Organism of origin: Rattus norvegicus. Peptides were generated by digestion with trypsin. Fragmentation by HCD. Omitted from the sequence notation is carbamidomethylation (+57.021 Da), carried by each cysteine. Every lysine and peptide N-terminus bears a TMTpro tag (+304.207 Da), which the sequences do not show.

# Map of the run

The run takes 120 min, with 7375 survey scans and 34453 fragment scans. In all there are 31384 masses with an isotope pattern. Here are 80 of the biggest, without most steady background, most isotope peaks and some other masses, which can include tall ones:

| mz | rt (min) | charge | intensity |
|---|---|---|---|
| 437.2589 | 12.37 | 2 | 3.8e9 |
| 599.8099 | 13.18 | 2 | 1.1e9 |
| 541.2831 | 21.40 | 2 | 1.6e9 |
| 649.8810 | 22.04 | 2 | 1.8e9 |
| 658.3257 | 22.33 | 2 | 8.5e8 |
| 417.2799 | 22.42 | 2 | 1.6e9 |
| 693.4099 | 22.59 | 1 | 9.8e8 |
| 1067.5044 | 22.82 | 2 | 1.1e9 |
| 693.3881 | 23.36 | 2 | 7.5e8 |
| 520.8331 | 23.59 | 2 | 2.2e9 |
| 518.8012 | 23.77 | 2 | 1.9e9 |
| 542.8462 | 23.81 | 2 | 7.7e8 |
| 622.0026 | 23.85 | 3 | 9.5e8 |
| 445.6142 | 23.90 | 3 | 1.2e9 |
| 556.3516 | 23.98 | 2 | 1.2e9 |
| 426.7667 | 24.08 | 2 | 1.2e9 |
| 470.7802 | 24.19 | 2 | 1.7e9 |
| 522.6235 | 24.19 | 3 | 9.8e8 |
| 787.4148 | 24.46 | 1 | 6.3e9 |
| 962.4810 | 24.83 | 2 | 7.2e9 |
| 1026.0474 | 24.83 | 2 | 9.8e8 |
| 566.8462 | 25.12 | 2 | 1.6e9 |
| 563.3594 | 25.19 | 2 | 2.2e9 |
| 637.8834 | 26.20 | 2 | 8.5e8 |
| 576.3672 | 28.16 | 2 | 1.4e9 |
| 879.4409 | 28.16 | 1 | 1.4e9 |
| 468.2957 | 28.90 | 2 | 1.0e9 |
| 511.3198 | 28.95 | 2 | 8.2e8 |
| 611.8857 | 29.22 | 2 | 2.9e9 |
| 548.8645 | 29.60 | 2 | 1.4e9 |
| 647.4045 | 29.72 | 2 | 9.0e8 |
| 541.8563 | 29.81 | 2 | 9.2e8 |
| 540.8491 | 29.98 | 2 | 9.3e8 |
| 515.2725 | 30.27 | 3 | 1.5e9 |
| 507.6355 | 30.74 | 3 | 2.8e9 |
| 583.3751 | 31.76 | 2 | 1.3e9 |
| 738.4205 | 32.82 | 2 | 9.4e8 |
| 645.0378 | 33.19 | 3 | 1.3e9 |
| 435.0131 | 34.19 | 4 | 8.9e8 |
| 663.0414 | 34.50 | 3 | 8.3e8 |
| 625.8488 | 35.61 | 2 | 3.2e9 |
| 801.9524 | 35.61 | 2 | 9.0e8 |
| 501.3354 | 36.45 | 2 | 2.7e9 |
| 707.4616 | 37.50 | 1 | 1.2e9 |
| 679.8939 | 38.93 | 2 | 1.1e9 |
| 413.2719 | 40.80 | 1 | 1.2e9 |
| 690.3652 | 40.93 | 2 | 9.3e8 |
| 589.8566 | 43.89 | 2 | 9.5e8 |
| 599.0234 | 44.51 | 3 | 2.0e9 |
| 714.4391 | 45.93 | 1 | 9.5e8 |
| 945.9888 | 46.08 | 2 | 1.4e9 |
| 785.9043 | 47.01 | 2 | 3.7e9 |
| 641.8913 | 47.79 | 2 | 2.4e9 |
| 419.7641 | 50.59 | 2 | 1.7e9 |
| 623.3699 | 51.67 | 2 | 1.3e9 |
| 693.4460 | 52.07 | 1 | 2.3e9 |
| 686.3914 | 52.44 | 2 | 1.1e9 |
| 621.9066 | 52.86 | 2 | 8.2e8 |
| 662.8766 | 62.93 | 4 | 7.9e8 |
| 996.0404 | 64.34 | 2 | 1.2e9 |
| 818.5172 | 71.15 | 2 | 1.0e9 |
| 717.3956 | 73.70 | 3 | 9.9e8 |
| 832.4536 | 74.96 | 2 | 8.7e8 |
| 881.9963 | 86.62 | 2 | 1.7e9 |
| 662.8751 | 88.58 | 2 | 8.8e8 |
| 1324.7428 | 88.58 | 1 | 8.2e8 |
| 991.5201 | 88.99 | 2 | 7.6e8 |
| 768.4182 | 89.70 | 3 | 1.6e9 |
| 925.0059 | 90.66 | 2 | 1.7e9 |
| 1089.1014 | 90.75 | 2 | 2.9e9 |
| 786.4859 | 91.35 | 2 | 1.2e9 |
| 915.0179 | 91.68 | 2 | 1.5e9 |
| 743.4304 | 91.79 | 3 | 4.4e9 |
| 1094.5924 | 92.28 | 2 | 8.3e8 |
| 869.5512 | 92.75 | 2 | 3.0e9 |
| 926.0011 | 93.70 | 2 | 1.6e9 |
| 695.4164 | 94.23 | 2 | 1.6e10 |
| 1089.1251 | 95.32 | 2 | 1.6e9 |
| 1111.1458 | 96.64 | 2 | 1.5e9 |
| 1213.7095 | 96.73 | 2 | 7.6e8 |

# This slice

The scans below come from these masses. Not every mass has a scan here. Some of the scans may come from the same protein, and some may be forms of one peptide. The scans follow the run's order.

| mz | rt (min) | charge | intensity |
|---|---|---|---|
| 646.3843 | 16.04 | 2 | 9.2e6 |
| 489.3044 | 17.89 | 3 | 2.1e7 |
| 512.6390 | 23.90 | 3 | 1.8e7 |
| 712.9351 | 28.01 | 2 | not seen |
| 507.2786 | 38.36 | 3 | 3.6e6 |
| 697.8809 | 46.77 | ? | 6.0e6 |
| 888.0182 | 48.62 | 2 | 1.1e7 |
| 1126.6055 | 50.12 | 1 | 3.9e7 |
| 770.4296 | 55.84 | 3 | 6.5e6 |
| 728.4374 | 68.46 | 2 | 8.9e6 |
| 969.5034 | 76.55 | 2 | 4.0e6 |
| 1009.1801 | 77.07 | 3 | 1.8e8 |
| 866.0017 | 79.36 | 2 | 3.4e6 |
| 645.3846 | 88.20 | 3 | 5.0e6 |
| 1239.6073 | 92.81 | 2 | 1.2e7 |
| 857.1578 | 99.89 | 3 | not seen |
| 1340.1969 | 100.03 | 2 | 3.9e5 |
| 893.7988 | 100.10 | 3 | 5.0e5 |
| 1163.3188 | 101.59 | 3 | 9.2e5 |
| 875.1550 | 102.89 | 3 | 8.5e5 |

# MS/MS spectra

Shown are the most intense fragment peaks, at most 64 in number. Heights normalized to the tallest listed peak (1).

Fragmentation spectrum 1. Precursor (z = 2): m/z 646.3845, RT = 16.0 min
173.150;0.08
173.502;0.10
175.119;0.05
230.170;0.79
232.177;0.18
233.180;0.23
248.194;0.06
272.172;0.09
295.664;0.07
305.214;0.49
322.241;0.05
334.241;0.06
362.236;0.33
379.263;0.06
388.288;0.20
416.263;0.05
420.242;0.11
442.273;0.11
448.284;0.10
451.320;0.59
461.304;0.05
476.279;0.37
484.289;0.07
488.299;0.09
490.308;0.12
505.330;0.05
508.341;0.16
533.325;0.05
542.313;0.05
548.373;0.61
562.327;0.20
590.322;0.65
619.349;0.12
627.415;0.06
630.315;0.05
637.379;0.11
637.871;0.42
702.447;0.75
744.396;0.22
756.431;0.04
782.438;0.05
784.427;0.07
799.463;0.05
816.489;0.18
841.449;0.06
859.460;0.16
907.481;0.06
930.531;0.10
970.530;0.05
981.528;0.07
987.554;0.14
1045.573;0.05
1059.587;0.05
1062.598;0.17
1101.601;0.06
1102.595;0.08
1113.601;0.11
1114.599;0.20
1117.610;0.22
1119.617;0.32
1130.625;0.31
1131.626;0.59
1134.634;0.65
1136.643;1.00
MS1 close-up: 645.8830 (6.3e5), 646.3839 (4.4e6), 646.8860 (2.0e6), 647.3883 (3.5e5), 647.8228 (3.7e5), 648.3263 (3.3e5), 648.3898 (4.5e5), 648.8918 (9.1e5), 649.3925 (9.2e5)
Peak identities:
305.214  cleaved tag
334.241  a1
362.236  b1
448.284  a2
451.320  y1
476.279  b2
548.373  y2
562.327  a3
590.322  b3
627.415  y3-H2O
630.315  b4-NH3
637.379  precursor-H2O++
637.871  precursor-NH3++
702.447  y4
744.396  b5
799.463  y5-NH3
816.489  y5
841.449  b6
930.531  y6
Sequences that fit: {"GNNGPPK": 0.50}

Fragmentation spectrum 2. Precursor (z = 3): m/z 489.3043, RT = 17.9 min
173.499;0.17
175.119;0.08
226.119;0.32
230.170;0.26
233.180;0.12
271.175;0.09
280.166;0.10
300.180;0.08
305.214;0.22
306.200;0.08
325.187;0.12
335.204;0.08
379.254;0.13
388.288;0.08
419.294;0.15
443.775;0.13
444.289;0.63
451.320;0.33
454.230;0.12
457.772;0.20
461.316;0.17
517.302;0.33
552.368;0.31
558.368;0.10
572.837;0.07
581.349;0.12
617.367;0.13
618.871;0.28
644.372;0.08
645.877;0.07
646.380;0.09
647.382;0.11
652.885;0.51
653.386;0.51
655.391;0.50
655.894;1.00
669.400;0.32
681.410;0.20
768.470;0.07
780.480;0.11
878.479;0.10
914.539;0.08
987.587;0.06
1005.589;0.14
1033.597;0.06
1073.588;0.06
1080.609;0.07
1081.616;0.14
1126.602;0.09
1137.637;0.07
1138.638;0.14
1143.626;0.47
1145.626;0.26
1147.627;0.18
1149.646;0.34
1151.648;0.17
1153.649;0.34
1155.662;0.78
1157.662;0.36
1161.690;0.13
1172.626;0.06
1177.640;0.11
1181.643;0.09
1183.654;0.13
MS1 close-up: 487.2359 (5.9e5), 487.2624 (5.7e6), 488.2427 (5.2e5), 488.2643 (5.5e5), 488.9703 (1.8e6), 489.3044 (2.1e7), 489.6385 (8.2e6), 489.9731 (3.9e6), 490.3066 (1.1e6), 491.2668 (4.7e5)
Peak identities:
271.175  b2-NH3++
305.214  cleaved tag
335.204  b3-NH3++
451.320  y1
457.772  b5++
461.316  b1
552.368  y2
558.368  b2
669.400  b3-NH3
681.410  y3
768.470  b4-NH3
780.480  y4
914.539  b5
987.587  y6-H2O
1005.589  y6
Sequences that fit: {"RPQVETK": 0.99}

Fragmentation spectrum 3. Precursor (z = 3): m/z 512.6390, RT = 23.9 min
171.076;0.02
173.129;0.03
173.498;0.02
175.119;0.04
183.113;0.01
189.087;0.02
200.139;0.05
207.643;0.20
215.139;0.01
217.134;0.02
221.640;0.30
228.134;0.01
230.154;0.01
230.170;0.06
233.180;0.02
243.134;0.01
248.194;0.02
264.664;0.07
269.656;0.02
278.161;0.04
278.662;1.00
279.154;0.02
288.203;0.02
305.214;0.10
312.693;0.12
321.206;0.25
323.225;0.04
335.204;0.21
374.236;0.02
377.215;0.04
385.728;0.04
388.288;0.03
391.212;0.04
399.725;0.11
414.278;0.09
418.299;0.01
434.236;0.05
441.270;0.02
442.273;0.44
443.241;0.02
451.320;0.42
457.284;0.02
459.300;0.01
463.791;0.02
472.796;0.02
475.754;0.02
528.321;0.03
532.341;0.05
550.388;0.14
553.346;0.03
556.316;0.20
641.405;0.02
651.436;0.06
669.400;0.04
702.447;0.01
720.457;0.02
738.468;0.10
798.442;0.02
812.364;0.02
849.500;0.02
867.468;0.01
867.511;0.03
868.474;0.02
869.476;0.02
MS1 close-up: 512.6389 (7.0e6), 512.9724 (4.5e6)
Peak identities:
171.076  internal ST-H2O
189.087  internal ST
200.139  internal NL-CO
215.139  internal LE-CO
221.640  b1++
228.134  internal NL
243.134  internal LE
269.656  b2-H2O++
278.662  b2++
305.214  cleaved tag
335.204  b3++
391.212  b4-NH3++
399.725  b4++
414.278  a1
434.236  b5-H2O++
442.273  b1
443.241  b5++
451.320  y1
528.321  a2
550.388  y2
556.316  b2
641.405  a3
651.436  y3
669.400  b3
720.457  y4-H2O
738.468  y4
798.442  b4
849.500  y5-H2O
867.468  b5-H2O
867.511  y5
868.474  b5-H2O isotope
Sequences that fit: {"HNLESTVK": 0.99}

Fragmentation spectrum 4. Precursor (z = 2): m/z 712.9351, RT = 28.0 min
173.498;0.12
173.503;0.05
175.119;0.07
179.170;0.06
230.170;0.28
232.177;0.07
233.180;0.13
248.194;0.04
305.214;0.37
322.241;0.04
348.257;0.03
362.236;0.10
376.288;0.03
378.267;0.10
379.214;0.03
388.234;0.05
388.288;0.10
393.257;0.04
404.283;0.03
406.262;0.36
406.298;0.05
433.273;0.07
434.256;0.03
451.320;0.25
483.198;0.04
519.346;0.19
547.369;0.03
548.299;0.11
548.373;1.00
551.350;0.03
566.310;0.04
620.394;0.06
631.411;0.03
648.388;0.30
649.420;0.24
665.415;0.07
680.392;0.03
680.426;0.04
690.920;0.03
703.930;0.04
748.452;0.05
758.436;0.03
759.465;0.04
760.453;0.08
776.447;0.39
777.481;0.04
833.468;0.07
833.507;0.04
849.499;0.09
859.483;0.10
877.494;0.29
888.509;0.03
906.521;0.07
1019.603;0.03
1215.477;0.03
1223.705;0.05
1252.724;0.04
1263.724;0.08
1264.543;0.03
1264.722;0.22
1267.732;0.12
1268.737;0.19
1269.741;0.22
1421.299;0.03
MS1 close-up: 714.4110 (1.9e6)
Peak identities:
305.214  cleaved tag
378.267  a1
406.262  b1
451.320  y1
519.346  b2
548.373  y2
620.394  a3
631.411  y3-H2O
648.388  b3
649.420  y3
703.930  precursor-H2O++
748.452  a4
758.436  b4-H2O
759.465  y4-H2O
760.453  y4-NH3
776.447  b4
777.481  y4
849.499  a5
859.483  b5-H2O
877.494  b5
888.509  y5-H2O
906.521  y5
1019.603  y6
Sequences that fit: {"TLEQTPK": 0.99}

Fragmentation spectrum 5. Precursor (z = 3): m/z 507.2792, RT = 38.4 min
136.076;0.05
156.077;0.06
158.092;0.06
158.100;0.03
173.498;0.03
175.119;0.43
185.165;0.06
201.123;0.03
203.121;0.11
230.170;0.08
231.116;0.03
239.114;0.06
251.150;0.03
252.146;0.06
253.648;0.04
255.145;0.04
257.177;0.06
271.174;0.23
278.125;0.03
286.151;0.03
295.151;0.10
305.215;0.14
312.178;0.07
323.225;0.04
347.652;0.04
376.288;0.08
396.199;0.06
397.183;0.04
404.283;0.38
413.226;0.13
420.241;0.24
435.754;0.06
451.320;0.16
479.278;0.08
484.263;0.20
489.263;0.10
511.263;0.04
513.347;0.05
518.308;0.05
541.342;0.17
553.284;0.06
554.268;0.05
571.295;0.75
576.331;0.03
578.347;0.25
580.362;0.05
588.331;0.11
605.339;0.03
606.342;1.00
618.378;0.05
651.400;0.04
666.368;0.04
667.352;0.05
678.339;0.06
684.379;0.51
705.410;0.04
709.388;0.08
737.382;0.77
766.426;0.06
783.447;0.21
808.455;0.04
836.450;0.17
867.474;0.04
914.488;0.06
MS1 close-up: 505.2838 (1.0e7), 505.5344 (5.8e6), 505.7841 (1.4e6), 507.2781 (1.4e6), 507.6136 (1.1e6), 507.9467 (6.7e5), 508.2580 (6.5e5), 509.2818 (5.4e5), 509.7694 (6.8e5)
Peak identities:
158.092  y1-NH3
175.119  y1
201.123  internal LS
203.121  internal VM-CO
231.116  internal VM
239.114  internal TH
286.151  y5++
295.151  y2-NH3
305.215  cleaved tag
312.178  y2
396.199  y3-NH3
397.183  internal SATH
413.226  y3
420.241  b1
479.278  a2
484.263  y4
489.263  b2-H2O
553.284  y5-H2O
554.268  y5-NH3
571.295  y5
578.347  a3
588.331  b3-H2O
606.342  b3
666.368  y6-H2O
667.352  y6-NH3
684.379  y6
709.388  a4
737.382  b4
766.426  y7-NH3
783.447  y7
808.455  a5
836.450  b5
914.488  y8
Sequences that fit: {"DSVMVLSATHR": 0.99}

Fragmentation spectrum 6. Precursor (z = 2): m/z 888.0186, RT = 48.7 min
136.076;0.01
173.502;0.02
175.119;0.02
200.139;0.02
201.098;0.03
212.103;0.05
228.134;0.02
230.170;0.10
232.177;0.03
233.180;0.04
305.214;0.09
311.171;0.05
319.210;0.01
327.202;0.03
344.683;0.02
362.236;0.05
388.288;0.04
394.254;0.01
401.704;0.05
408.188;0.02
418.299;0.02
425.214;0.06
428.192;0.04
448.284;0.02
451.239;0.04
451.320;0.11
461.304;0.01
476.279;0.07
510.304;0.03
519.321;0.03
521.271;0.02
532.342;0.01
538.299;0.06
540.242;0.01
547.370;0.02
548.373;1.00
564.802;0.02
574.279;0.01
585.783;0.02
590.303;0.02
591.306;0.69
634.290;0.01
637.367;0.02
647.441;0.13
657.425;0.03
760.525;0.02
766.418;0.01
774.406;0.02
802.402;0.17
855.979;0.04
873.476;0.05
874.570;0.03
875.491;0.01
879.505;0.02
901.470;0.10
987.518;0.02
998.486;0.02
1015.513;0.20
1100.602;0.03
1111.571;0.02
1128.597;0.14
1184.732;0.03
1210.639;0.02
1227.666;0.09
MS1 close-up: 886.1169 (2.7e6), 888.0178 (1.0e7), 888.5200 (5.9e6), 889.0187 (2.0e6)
Peak identities:
200.139  internal NI-CO
212.103  internal PN
228.134  internal NI
305.214  cleaved tag
311.171  internal PNV
327.202  internal VNI
362.236  b1
425.214  internal PNVN
448.284  a2
451.320  y1
476.279  b2
538.299  internal PNVNI
548.373  y2
574.279  b3-NH3
591.306  b3
637.367  internal PNVNIV
647.441  y3
760.525  y4
774.406  a5
802.402  b5
873.476  a6
874.570  y5
879.505  precursor-NH3++
901.470  b6
987.518  a7
998.486  b7-NH3
1015.513  b7
1100.602  a8
1111.571  b8-NH3
1128.597  b8
1184.732  y8
1210.639  b9-NH3
1227.666  b9
Sequences that fit: {"GNDPNVNIVPK": 0.99}

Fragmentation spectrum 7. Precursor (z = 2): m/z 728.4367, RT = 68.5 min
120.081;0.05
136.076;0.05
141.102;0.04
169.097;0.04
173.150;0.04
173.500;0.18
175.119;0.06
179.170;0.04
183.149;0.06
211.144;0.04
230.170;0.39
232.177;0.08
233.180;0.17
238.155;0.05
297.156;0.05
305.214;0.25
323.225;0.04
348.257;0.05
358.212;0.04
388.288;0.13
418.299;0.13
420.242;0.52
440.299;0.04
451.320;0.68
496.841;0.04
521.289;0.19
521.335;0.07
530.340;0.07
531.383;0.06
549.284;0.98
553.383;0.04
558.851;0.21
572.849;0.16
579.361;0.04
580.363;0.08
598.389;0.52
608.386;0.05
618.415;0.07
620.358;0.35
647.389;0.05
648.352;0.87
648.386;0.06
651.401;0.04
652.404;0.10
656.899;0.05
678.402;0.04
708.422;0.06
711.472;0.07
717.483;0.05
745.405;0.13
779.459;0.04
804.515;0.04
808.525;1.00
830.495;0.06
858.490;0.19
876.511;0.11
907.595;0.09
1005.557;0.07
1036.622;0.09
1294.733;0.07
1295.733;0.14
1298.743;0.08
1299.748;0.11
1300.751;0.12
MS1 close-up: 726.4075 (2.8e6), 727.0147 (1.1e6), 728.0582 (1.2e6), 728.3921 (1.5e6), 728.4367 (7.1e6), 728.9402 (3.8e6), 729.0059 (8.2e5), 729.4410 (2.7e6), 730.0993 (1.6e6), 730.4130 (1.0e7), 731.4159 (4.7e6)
Peak identities:
120.081  imm. F
183.149  internal PI-CO
211.144  internal PI
305.214  cleaved tag
358.212  internal PIF
420.242  b1
451.320  y1
521.289  a2
549.284  b2
598.389  y2
620.358  a3
648.352  b3
711.472  y3
745.405  b4
808.525  y4
830.495  a5
858.490  b5
907.595  y5
1005.557  b6
Sequences that fit: {"DEVPIFK": 0.99}

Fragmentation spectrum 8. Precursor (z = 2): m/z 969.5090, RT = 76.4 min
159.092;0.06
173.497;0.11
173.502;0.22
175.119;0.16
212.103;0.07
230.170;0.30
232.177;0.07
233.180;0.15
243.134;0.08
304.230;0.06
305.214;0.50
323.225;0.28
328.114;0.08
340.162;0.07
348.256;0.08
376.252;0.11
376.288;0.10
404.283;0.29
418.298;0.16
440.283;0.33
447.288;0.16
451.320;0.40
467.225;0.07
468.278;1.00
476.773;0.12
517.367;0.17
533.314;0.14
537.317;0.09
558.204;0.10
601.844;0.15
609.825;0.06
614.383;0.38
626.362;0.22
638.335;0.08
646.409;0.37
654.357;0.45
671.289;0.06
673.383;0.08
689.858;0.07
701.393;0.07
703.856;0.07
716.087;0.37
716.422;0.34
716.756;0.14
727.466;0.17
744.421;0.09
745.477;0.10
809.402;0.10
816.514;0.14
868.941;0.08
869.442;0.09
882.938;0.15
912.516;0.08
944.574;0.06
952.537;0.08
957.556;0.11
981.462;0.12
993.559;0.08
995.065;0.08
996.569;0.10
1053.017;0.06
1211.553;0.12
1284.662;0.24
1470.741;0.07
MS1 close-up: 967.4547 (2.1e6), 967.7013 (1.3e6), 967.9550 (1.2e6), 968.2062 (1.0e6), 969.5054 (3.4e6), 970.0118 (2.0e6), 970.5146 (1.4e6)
Peak identities:
159.092  imm. W
305.214  cleaved tag
328.114  internal PDD
440.283  a1
451.320  y1
468.278  b1
558.204  internal PDDTE
614.383  y2
626.362  a2
654.357  b2
671.289  internal PDDTEI
727.466  y3
957.556  y5
981.462  b5
1211.553  b7
1284.662  y8
1470.741  y9
Sequences that fit: {"YWPDDTEIYK": 0.99}

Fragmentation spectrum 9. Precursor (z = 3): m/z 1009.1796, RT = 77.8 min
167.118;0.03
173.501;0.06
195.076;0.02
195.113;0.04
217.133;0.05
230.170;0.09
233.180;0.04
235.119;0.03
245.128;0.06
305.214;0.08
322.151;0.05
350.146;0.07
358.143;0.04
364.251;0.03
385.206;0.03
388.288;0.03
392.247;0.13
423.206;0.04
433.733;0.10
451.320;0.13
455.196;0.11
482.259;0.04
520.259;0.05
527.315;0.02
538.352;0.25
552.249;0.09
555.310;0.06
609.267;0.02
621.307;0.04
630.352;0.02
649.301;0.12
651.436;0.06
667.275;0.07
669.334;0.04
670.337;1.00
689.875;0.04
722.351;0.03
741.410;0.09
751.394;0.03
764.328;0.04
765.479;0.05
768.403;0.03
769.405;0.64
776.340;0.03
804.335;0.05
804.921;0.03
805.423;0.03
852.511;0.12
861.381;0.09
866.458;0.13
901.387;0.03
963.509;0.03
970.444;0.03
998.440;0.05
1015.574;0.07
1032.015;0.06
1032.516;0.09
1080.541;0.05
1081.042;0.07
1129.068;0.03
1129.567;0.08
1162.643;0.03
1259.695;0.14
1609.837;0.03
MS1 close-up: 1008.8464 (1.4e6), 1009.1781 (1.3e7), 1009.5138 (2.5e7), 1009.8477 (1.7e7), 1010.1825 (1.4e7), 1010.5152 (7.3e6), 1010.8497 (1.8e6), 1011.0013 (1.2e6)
Peak identities:
167.118  internal PP-CO
195.113  internal PP
217.133  internal PF-CO
235.119  internal HP
245.128  internal PF
305.214  cleaved tag
350.146  internal PDH
358.143  internal PME
364.251  a1
392.247  b1
423.206  internal PPPM
451.320  y1
455.196  internal PPME
520.259  internal PPPPM
527.315  a2
538.352  y2
552.249  internal PPPME
555.310  b2
609.267  internal PFYSN
630.352  y8++
649.301  internal PPPPME
651.436  y3
667.275  internal PPMEPD
670.337  b3
689.875  y9-H2O++
722.351  internal PFYSNI
741.410  a4
751.394  b4-H2O
765.479  y4
769.405  b4
804.921  y11++
805.423  y11++ isotope
852.511  y5
866.458  b5
963.509  b6
1015.574  y6
1032.015  y15++
1032.516  y15++ isotope
1080.541  y16++
1081.042  y16++ isotope
1129.068  y17++
1129.567  y17++ isotope
1162.643  y7
1259.695  y8
Sequences that fit: {"SYDVPPPPMEPDHPFYSNISK": 0.99}

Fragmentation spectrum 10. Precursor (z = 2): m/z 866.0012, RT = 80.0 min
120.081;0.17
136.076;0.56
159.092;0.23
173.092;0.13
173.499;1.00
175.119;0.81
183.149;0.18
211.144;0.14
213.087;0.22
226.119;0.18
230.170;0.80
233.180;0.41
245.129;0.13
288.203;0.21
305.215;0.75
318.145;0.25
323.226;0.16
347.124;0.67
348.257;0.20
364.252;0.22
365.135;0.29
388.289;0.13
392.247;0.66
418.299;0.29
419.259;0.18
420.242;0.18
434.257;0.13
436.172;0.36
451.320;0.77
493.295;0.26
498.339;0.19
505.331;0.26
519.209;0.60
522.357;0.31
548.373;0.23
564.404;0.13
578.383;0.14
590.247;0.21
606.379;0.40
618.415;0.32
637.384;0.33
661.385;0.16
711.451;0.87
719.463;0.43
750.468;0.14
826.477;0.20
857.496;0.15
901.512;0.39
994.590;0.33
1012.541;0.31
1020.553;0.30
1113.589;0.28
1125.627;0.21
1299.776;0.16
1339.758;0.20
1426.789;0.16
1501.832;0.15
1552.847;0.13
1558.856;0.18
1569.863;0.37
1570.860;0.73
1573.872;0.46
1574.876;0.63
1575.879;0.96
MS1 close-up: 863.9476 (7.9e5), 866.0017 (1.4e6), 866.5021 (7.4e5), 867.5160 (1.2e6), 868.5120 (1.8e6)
Peak identities:
175.119  y1
288.203  y2
305.215  cleaved tag
364.252  a1
392.247  b1
493.295  b2
498.339  y4
578.383  a3
606.379  b3
711.451  y6
719.463  b4
826.477  y7
857.496  precursor-NH3++
1012.541  y9
1020.553  b7
1125.627  y10
1339.758  y12
Sequences that fit: {"STLIGEDVNPLIR": 0.99}

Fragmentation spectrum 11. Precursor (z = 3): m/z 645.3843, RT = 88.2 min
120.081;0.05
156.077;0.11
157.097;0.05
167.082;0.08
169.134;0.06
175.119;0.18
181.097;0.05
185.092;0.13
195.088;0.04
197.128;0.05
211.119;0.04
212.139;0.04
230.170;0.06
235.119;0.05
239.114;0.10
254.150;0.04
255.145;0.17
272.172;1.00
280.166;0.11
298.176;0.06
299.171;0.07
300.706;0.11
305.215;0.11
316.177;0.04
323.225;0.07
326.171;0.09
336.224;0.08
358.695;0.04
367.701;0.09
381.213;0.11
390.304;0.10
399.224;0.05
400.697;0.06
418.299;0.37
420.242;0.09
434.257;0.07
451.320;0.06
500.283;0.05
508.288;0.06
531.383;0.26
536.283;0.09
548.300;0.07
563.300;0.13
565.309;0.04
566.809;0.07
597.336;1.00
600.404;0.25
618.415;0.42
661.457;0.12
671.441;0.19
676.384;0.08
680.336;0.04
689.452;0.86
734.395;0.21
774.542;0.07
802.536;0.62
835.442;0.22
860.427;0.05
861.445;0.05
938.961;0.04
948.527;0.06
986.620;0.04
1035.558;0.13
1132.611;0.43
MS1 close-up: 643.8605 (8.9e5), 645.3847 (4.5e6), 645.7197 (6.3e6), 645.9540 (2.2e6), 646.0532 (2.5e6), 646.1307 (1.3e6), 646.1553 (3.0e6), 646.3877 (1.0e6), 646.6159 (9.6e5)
Peak identities:
157.097  internal PS-CO
167.082  internal PS-H2O
169.134  internal PV-CO
175.119  y1
185.092  internal PS
197.128  internal PV
211.119  internal TH-CO
235.119  internal HP
239.114  internal TH
255.145  y2-NH3
272.172  y2
280.166  internal LPS-H2O
298.176  internal LPS
299.171  y5++
305.215  cleaved tag
326.171  internal PVE
358.695  y6-H2O++
367.701  y6++
390.304  a1
399.224  internal PSLT
418.299  b1
500.283  y4
531.383  b2
536.283  internal PSLTH
566.809  y10++
597.336  y5
600.404  b3-H2O
618.415  b3
661.457  a4
671.441  b4-H2O
689.452  b4
734.395  y6
774.542  a5
802.536  b5
835.442  y7
948.527  y8
986.620  b7
1035.558  y9
1132.611  y10
Sequences that fit: {"LISALPSLTHPVEPR": 0.99}

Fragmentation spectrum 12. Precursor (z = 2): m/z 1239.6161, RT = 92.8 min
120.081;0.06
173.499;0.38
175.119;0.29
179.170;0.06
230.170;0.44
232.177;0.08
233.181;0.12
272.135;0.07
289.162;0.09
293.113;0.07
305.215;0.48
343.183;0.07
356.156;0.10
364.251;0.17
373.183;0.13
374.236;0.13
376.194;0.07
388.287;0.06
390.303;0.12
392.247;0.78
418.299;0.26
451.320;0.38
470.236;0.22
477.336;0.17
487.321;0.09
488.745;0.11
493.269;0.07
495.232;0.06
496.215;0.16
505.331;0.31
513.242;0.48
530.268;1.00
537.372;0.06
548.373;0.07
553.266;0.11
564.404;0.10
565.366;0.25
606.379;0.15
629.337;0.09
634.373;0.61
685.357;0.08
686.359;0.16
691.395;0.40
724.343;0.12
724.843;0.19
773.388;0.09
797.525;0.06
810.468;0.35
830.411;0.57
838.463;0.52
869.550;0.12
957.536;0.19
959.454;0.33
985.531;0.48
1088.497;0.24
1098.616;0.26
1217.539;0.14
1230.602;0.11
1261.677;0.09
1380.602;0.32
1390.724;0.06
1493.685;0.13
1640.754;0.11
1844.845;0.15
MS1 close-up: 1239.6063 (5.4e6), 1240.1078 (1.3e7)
Peak identities:
120.081  imm. F
175.119  y1
272.135  y2-NH3
289.162  y2
293.113  internal YE
305.215  cleaved tag
356.156  internal PGSN
364.251  a1
376.194  y3
392.247  b1
477.336  a2
487.321  b2-H2O
505.331  b2
513.242  y5-NH3
530.268  y5
553.266  internal FIYE
606.379  a3
629.337  y6
634.373  b3
686.359  y7
691.395  b4
773.388  y8
810.468  a5
830.411  y9
838.463  b5
957.536  a6
959.454  y10
985.531  b6
1088.497  y11
1098.616  b7
1217.539  y12
1230.602  precursor-H2O++
1261.677  b8
1380.602  y13
1390.724  b9
1493.685  y14
1640.754  y15
1844.845  y17
Sequences that fit: {"SLEGFFIYEEEGSGVPGSNR": 0.90}

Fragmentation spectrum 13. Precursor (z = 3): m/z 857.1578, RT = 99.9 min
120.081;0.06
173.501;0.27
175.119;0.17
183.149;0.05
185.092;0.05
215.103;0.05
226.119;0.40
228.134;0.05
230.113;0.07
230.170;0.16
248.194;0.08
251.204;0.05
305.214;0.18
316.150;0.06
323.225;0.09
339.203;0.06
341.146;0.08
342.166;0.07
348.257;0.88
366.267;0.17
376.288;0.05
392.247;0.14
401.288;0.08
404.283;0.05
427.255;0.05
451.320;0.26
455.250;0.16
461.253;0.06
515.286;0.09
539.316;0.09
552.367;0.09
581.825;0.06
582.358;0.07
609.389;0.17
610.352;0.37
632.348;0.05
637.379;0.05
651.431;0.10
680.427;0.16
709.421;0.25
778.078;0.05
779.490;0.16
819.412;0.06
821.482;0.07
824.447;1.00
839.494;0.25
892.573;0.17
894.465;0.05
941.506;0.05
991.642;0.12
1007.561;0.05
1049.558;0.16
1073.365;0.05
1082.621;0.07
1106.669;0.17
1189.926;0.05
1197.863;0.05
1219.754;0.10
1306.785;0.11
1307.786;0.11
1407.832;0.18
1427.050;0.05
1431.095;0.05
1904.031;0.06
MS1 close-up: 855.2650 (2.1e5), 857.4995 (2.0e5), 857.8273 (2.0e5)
Peak identities:
120.081  imm. F
175.119  y1
215.103  internal VD
226.119  internal PQ
305.214  cleaved tag
316.150  internal SLD
339.203  internal PQI
341.146  internal DPQ
392.247  b1
401.288  y3
539.316  b2
582.358  a3
610.352  b3
651.431  y5
709.421  b4
779.490  y6
824.447  b5
892.573  y7
991.642  y8
1049.558  b7
1106.669  y9
1219.754  y10
1306.785  y11
1307.786  y11 isotope
1407.832  y12
Sequences that fit: {"SFAVDPQITSLDVLQHILIR": 0.99}

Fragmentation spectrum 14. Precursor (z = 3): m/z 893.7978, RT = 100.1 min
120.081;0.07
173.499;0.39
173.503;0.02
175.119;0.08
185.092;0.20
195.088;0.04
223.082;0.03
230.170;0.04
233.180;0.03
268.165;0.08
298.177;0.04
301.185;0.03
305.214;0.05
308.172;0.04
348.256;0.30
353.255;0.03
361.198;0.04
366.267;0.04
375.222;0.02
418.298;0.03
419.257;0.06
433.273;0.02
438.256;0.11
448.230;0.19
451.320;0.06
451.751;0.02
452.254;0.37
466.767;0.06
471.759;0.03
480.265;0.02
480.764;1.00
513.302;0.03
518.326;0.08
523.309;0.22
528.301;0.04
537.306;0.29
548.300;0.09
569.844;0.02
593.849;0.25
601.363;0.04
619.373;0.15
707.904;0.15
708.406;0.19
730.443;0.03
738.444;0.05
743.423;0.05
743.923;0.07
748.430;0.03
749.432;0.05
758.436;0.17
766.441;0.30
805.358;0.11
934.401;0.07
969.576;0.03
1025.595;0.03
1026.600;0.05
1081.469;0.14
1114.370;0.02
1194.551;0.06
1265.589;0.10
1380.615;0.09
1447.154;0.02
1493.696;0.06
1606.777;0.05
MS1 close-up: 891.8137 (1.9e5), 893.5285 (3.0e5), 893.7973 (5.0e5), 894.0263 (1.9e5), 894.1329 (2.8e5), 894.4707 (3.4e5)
Peak identities:
120.081  imm. F
175.119  y1
195.088  internal HG
305.214  cleaved tag
308.172  internal HGI
361.198  y2
419.257  b1
448.230  y3
452.254  b5++
471.759  b6-H2O++
480.764  b6++
518.326  b2
528.301  b7-H2O++
537.306  b7++
593.849  b8++
601.363  b3-H2O
619.373  b3
707.904  b10++
708.406  b10++ isotope
738.444  a4
743.423  b11++
743.923  b11++ isotope
748.430  b4-H2O
766.441  b4
805.358  y7
934.401  y8
1081.469  y9
1194.551  y10
1265.589  y11
1380.615  y12
1493.696  y13
1606.777  y14
Sequences that fit: {"NVTFHGILLDALFEGANDSWR": 0.99}

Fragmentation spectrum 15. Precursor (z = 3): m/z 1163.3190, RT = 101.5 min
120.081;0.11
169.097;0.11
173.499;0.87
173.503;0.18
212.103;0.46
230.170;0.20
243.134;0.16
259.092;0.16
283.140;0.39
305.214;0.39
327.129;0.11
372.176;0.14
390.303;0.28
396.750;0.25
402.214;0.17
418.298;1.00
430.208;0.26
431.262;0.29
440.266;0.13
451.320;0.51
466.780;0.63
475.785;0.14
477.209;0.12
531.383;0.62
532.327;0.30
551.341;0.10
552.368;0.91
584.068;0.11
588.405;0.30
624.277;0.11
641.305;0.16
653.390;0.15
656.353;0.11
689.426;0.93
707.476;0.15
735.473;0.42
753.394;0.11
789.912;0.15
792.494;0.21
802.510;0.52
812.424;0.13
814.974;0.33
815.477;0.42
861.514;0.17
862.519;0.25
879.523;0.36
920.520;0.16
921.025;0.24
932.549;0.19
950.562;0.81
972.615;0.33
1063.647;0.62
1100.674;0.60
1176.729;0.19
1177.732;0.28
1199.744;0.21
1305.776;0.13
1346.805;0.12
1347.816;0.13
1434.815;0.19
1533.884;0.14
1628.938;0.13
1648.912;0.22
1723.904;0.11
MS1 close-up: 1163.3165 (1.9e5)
Peak identities:
120.081  imm. F
169.097  internal PA
212.103  internal PN
243.134  internal LE
259.092  internal EE
283.140  internal NPA
305.214  cleaved tag
327.129  internal DPN
372.176  internal LEE
390.303  a1
418.298  b1
430.208  internal PANF
451.320  y1
531.383  b2
552.368  y2
588.405  b3
641.305  internal PNPANF
689.426  y3
707.476  a4
735.473  b4
792.494  b5
802.510  y4
814.974  y13++
815.477  y13++ isotope
861.514  b6-H2O
879.523  b6
920.520  y15++
921.025  y15++ isotope
932.549  b7-H2O
950.562  b7
972.615  y6
1063.647  b8
1100.674  y8
1176.729  b9
1177.732  b9 isotope
1199.744  y9
1305.776  b10
1346.805  y10
1347.816  y10 isotope
1434.815  b11
1533.884  b12
1628.938  y13
1648.912  b13
Sequences that fit: {"IIGFGSALLEEVDPNPANFVGAGIIHTK": 0.99}

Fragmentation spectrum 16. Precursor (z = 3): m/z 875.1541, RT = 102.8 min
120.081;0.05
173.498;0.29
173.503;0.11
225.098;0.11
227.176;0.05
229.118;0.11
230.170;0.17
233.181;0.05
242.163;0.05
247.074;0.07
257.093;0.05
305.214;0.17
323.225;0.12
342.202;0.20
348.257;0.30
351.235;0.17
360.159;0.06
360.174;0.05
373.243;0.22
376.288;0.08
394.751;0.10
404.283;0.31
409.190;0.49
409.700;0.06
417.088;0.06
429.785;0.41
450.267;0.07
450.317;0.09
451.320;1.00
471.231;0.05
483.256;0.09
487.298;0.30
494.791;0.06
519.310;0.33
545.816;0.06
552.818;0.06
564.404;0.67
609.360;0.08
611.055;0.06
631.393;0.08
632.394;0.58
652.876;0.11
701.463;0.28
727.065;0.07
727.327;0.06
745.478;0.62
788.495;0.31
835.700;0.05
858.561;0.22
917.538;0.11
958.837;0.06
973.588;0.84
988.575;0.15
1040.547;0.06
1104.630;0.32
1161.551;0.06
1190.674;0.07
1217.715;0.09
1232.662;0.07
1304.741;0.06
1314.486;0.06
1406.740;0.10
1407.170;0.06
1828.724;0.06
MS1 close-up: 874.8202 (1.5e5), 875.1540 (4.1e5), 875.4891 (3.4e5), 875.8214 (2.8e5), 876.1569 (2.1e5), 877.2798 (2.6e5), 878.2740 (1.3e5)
Peak identities:
225.098  internal SH
227.176  internal IL
229.118  internal DI
247.074  internal DM
305.214  cleaved tag
342.202  internal DIL
351.235  y3++
360.159  internal LDM
376.288  a1
394.751  y4++
404.283  b1
450.267  y5-H2O++
451.320  y1
494.791  y6++
519.310  b2
564.404  y2
632.394  b3
701.463  y3
745.478  b4
788.495  y4
858.561  b5
917.538  y5
973.588  b6
988.575  y6
1104.630  b7
1190.674  y8
1217.715  b8
1304.741  b9
1406.740  y10
Sequences that fit: {"VDILLDMLSETTAESHLK": 0.99}

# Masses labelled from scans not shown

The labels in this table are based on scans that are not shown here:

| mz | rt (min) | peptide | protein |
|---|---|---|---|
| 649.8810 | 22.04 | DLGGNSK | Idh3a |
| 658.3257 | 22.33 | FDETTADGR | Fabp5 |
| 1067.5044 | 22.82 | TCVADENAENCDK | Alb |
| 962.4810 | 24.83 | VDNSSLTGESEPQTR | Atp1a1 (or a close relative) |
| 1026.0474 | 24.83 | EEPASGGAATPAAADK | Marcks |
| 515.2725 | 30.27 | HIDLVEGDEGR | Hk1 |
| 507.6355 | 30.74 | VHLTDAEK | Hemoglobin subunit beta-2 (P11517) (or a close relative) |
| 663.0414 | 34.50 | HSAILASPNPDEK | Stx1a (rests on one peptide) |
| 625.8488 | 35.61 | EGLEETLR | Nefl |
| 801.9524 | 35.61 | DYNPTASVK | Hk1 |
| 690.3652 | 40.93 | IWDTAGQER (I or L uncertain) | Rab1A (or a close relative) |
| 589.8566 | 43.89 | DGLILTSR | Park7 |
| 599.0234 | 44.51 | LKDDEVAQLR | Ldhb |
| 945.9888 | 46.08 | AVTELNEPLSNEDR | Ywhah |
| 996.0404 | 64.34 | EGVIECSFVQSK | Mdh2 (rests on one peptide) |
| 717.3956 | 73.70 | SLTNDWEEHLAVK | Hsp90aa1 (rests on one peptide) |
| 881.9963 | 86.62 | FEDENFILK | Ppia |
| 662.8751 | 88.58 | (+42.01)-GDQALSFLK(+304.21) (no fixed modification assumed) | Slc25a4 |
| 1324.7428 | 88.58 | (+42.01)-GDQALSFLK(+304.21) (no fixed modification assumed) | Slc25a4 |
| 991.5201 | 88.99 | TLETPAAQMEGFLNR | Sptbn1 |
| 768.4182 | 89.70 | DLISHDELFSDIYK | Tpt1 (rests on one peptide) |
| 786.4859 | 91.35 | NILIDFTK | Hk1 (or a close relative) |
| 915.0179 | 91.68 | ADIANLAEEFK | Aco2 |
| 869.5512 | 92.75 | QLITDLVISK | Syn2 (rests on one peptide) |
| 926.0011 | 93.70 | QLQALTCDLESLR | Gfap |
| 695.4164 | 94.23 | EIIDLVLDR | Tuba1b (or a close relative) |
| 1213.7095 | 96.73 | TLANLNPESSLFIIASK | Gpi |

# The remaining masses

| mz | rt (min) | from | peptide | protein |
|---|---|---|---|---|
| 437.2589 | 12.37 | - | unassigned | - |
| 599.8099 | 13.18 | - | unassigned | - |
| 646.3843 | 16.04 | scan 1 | GNNGPPK (uncertain) | Prrc2c, if the peptide is right |
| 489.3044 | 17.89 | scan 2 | RPQVETK | Rftn2 |
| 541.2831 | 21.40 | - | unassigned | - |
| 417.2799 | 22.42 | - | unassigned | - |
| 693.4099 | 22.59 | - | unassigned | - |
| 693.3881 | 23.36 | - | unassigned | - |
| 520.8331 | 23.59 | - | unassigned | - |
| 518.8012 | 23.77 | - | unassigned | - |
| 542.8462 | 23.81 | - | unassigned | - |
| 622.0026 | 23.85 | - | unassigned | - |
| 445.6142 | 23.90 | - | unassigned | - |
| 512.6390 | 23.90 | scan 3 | HNLESTVK | Dzip3 |
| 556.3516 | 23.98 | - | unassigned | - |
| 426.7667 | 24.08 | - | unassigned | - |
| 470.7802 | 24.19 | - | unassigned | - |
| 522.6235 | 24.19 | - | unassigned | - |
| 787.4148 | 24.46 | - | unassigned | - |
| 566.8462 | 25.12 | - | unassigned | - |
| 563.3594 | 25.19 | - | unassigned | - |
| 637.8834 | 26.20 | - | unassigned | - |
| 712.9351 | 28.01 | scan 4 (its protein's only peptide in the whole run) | TLEQTPK | Entpd5 (rests on one peptide) |
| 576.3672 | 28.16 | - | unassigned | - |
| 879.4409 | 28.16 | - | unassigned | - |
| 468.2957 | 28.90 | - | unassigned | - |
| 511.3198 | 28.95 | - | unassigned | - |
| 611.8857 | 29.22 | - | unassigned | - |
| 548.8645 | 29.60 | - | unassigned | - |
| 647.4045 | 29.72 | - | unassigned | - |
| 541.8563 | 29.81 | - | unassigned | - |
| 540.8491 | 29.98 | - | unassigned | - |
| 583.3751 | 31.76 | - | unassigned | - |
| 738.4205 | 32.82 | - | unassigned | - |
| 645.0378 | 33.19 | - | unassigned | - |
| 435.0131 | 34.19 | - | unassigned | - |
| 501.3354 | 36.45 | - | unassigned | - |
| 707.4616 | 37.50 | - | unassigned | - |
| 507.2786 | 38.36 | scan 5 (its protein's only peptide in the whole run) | DSVMVLSATHR | Prkab2 (rests on one peptide) |
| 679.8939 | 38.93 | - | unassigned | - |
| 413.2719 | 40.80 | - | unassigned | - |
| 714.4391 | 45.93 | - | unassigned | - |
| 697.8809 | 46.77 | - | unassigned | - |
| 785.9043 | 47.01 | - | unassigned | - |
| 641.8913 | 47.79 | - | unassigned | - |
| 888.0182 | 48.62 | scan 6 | GNDPNVNIVPK | Prrc2c |
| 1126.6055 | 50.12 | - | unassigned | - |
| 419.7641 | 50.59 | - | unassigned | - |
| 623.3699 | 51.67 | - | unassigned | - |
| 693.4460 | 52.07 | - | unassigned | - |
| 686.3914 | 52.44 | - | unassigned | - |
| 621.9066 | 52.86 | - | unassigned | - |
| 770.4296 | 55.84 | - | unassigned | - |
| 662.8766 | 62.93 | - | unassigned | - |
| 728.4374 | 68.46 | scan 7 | DEVPIFK | Dzip3 |
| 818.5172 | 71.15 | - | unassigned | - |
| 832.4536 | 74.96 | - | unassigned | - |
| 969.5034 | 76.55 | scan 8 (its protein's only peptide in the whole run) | YWPDDTEIYK | Ptprm (rests on one peptide) |
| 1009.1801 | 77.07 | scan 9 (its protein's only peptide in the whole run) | SYDVPPPPMEPDHPFYSNISK | Pgam1 (rests on one peptide) |
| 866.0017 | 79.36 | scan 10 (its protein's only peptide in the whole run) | STLIGEDVNPLIR | Msh3 (rests on one peptide) |
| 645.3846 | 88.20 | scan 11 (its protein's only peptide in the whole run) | LISALPSLTHPVEPR | Naa25 (rests on one peptide) |
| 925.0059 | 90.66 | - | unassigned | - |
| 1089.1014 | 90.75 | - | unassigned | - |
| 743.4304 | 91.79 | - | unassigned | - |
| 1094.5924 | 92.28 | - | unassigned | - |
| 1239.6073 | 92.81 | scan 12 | SLEGFFIYEEEGSGVPGSNR | Rftn2 |
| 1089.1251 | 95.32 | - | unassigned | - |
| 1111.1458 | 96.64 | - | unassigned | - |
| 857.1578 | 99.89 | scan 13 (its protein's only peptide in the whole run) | SFAVDPQITSLDVLQHILIR | Tbc1d25 (rests on one peptide) |
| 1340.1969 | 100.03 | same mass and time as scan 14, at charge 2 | NVTFHGILLDALFEGANDSWR | Fasn |
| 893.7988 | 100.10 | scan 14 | NVTFHGILLDALFEGANDSWR | Fasn |
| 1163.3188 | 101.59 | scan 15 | IIGFGSALLEEVDPNPANFVGAGIIHTK | Ap2a2 |
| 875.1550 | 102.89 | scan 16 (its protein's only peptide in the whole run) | VDILLDMLSETTAESHLK | Cby1 (rests on one peptide) |

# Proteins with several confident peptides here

- Scans 2 and 12: 2 peptides of Raftlin family member 2 (Rftn2, A0ABK0LKZ9). These scans cover residues 25-31 and 311-330 of its 506 residues.
- Scans 3 and 7: 2 peptides of RING-type E3 ubiquitin transferase (Dzip3, D4A1V8). These scans cover residues 382-388 and 841-848 of its 1204 residues.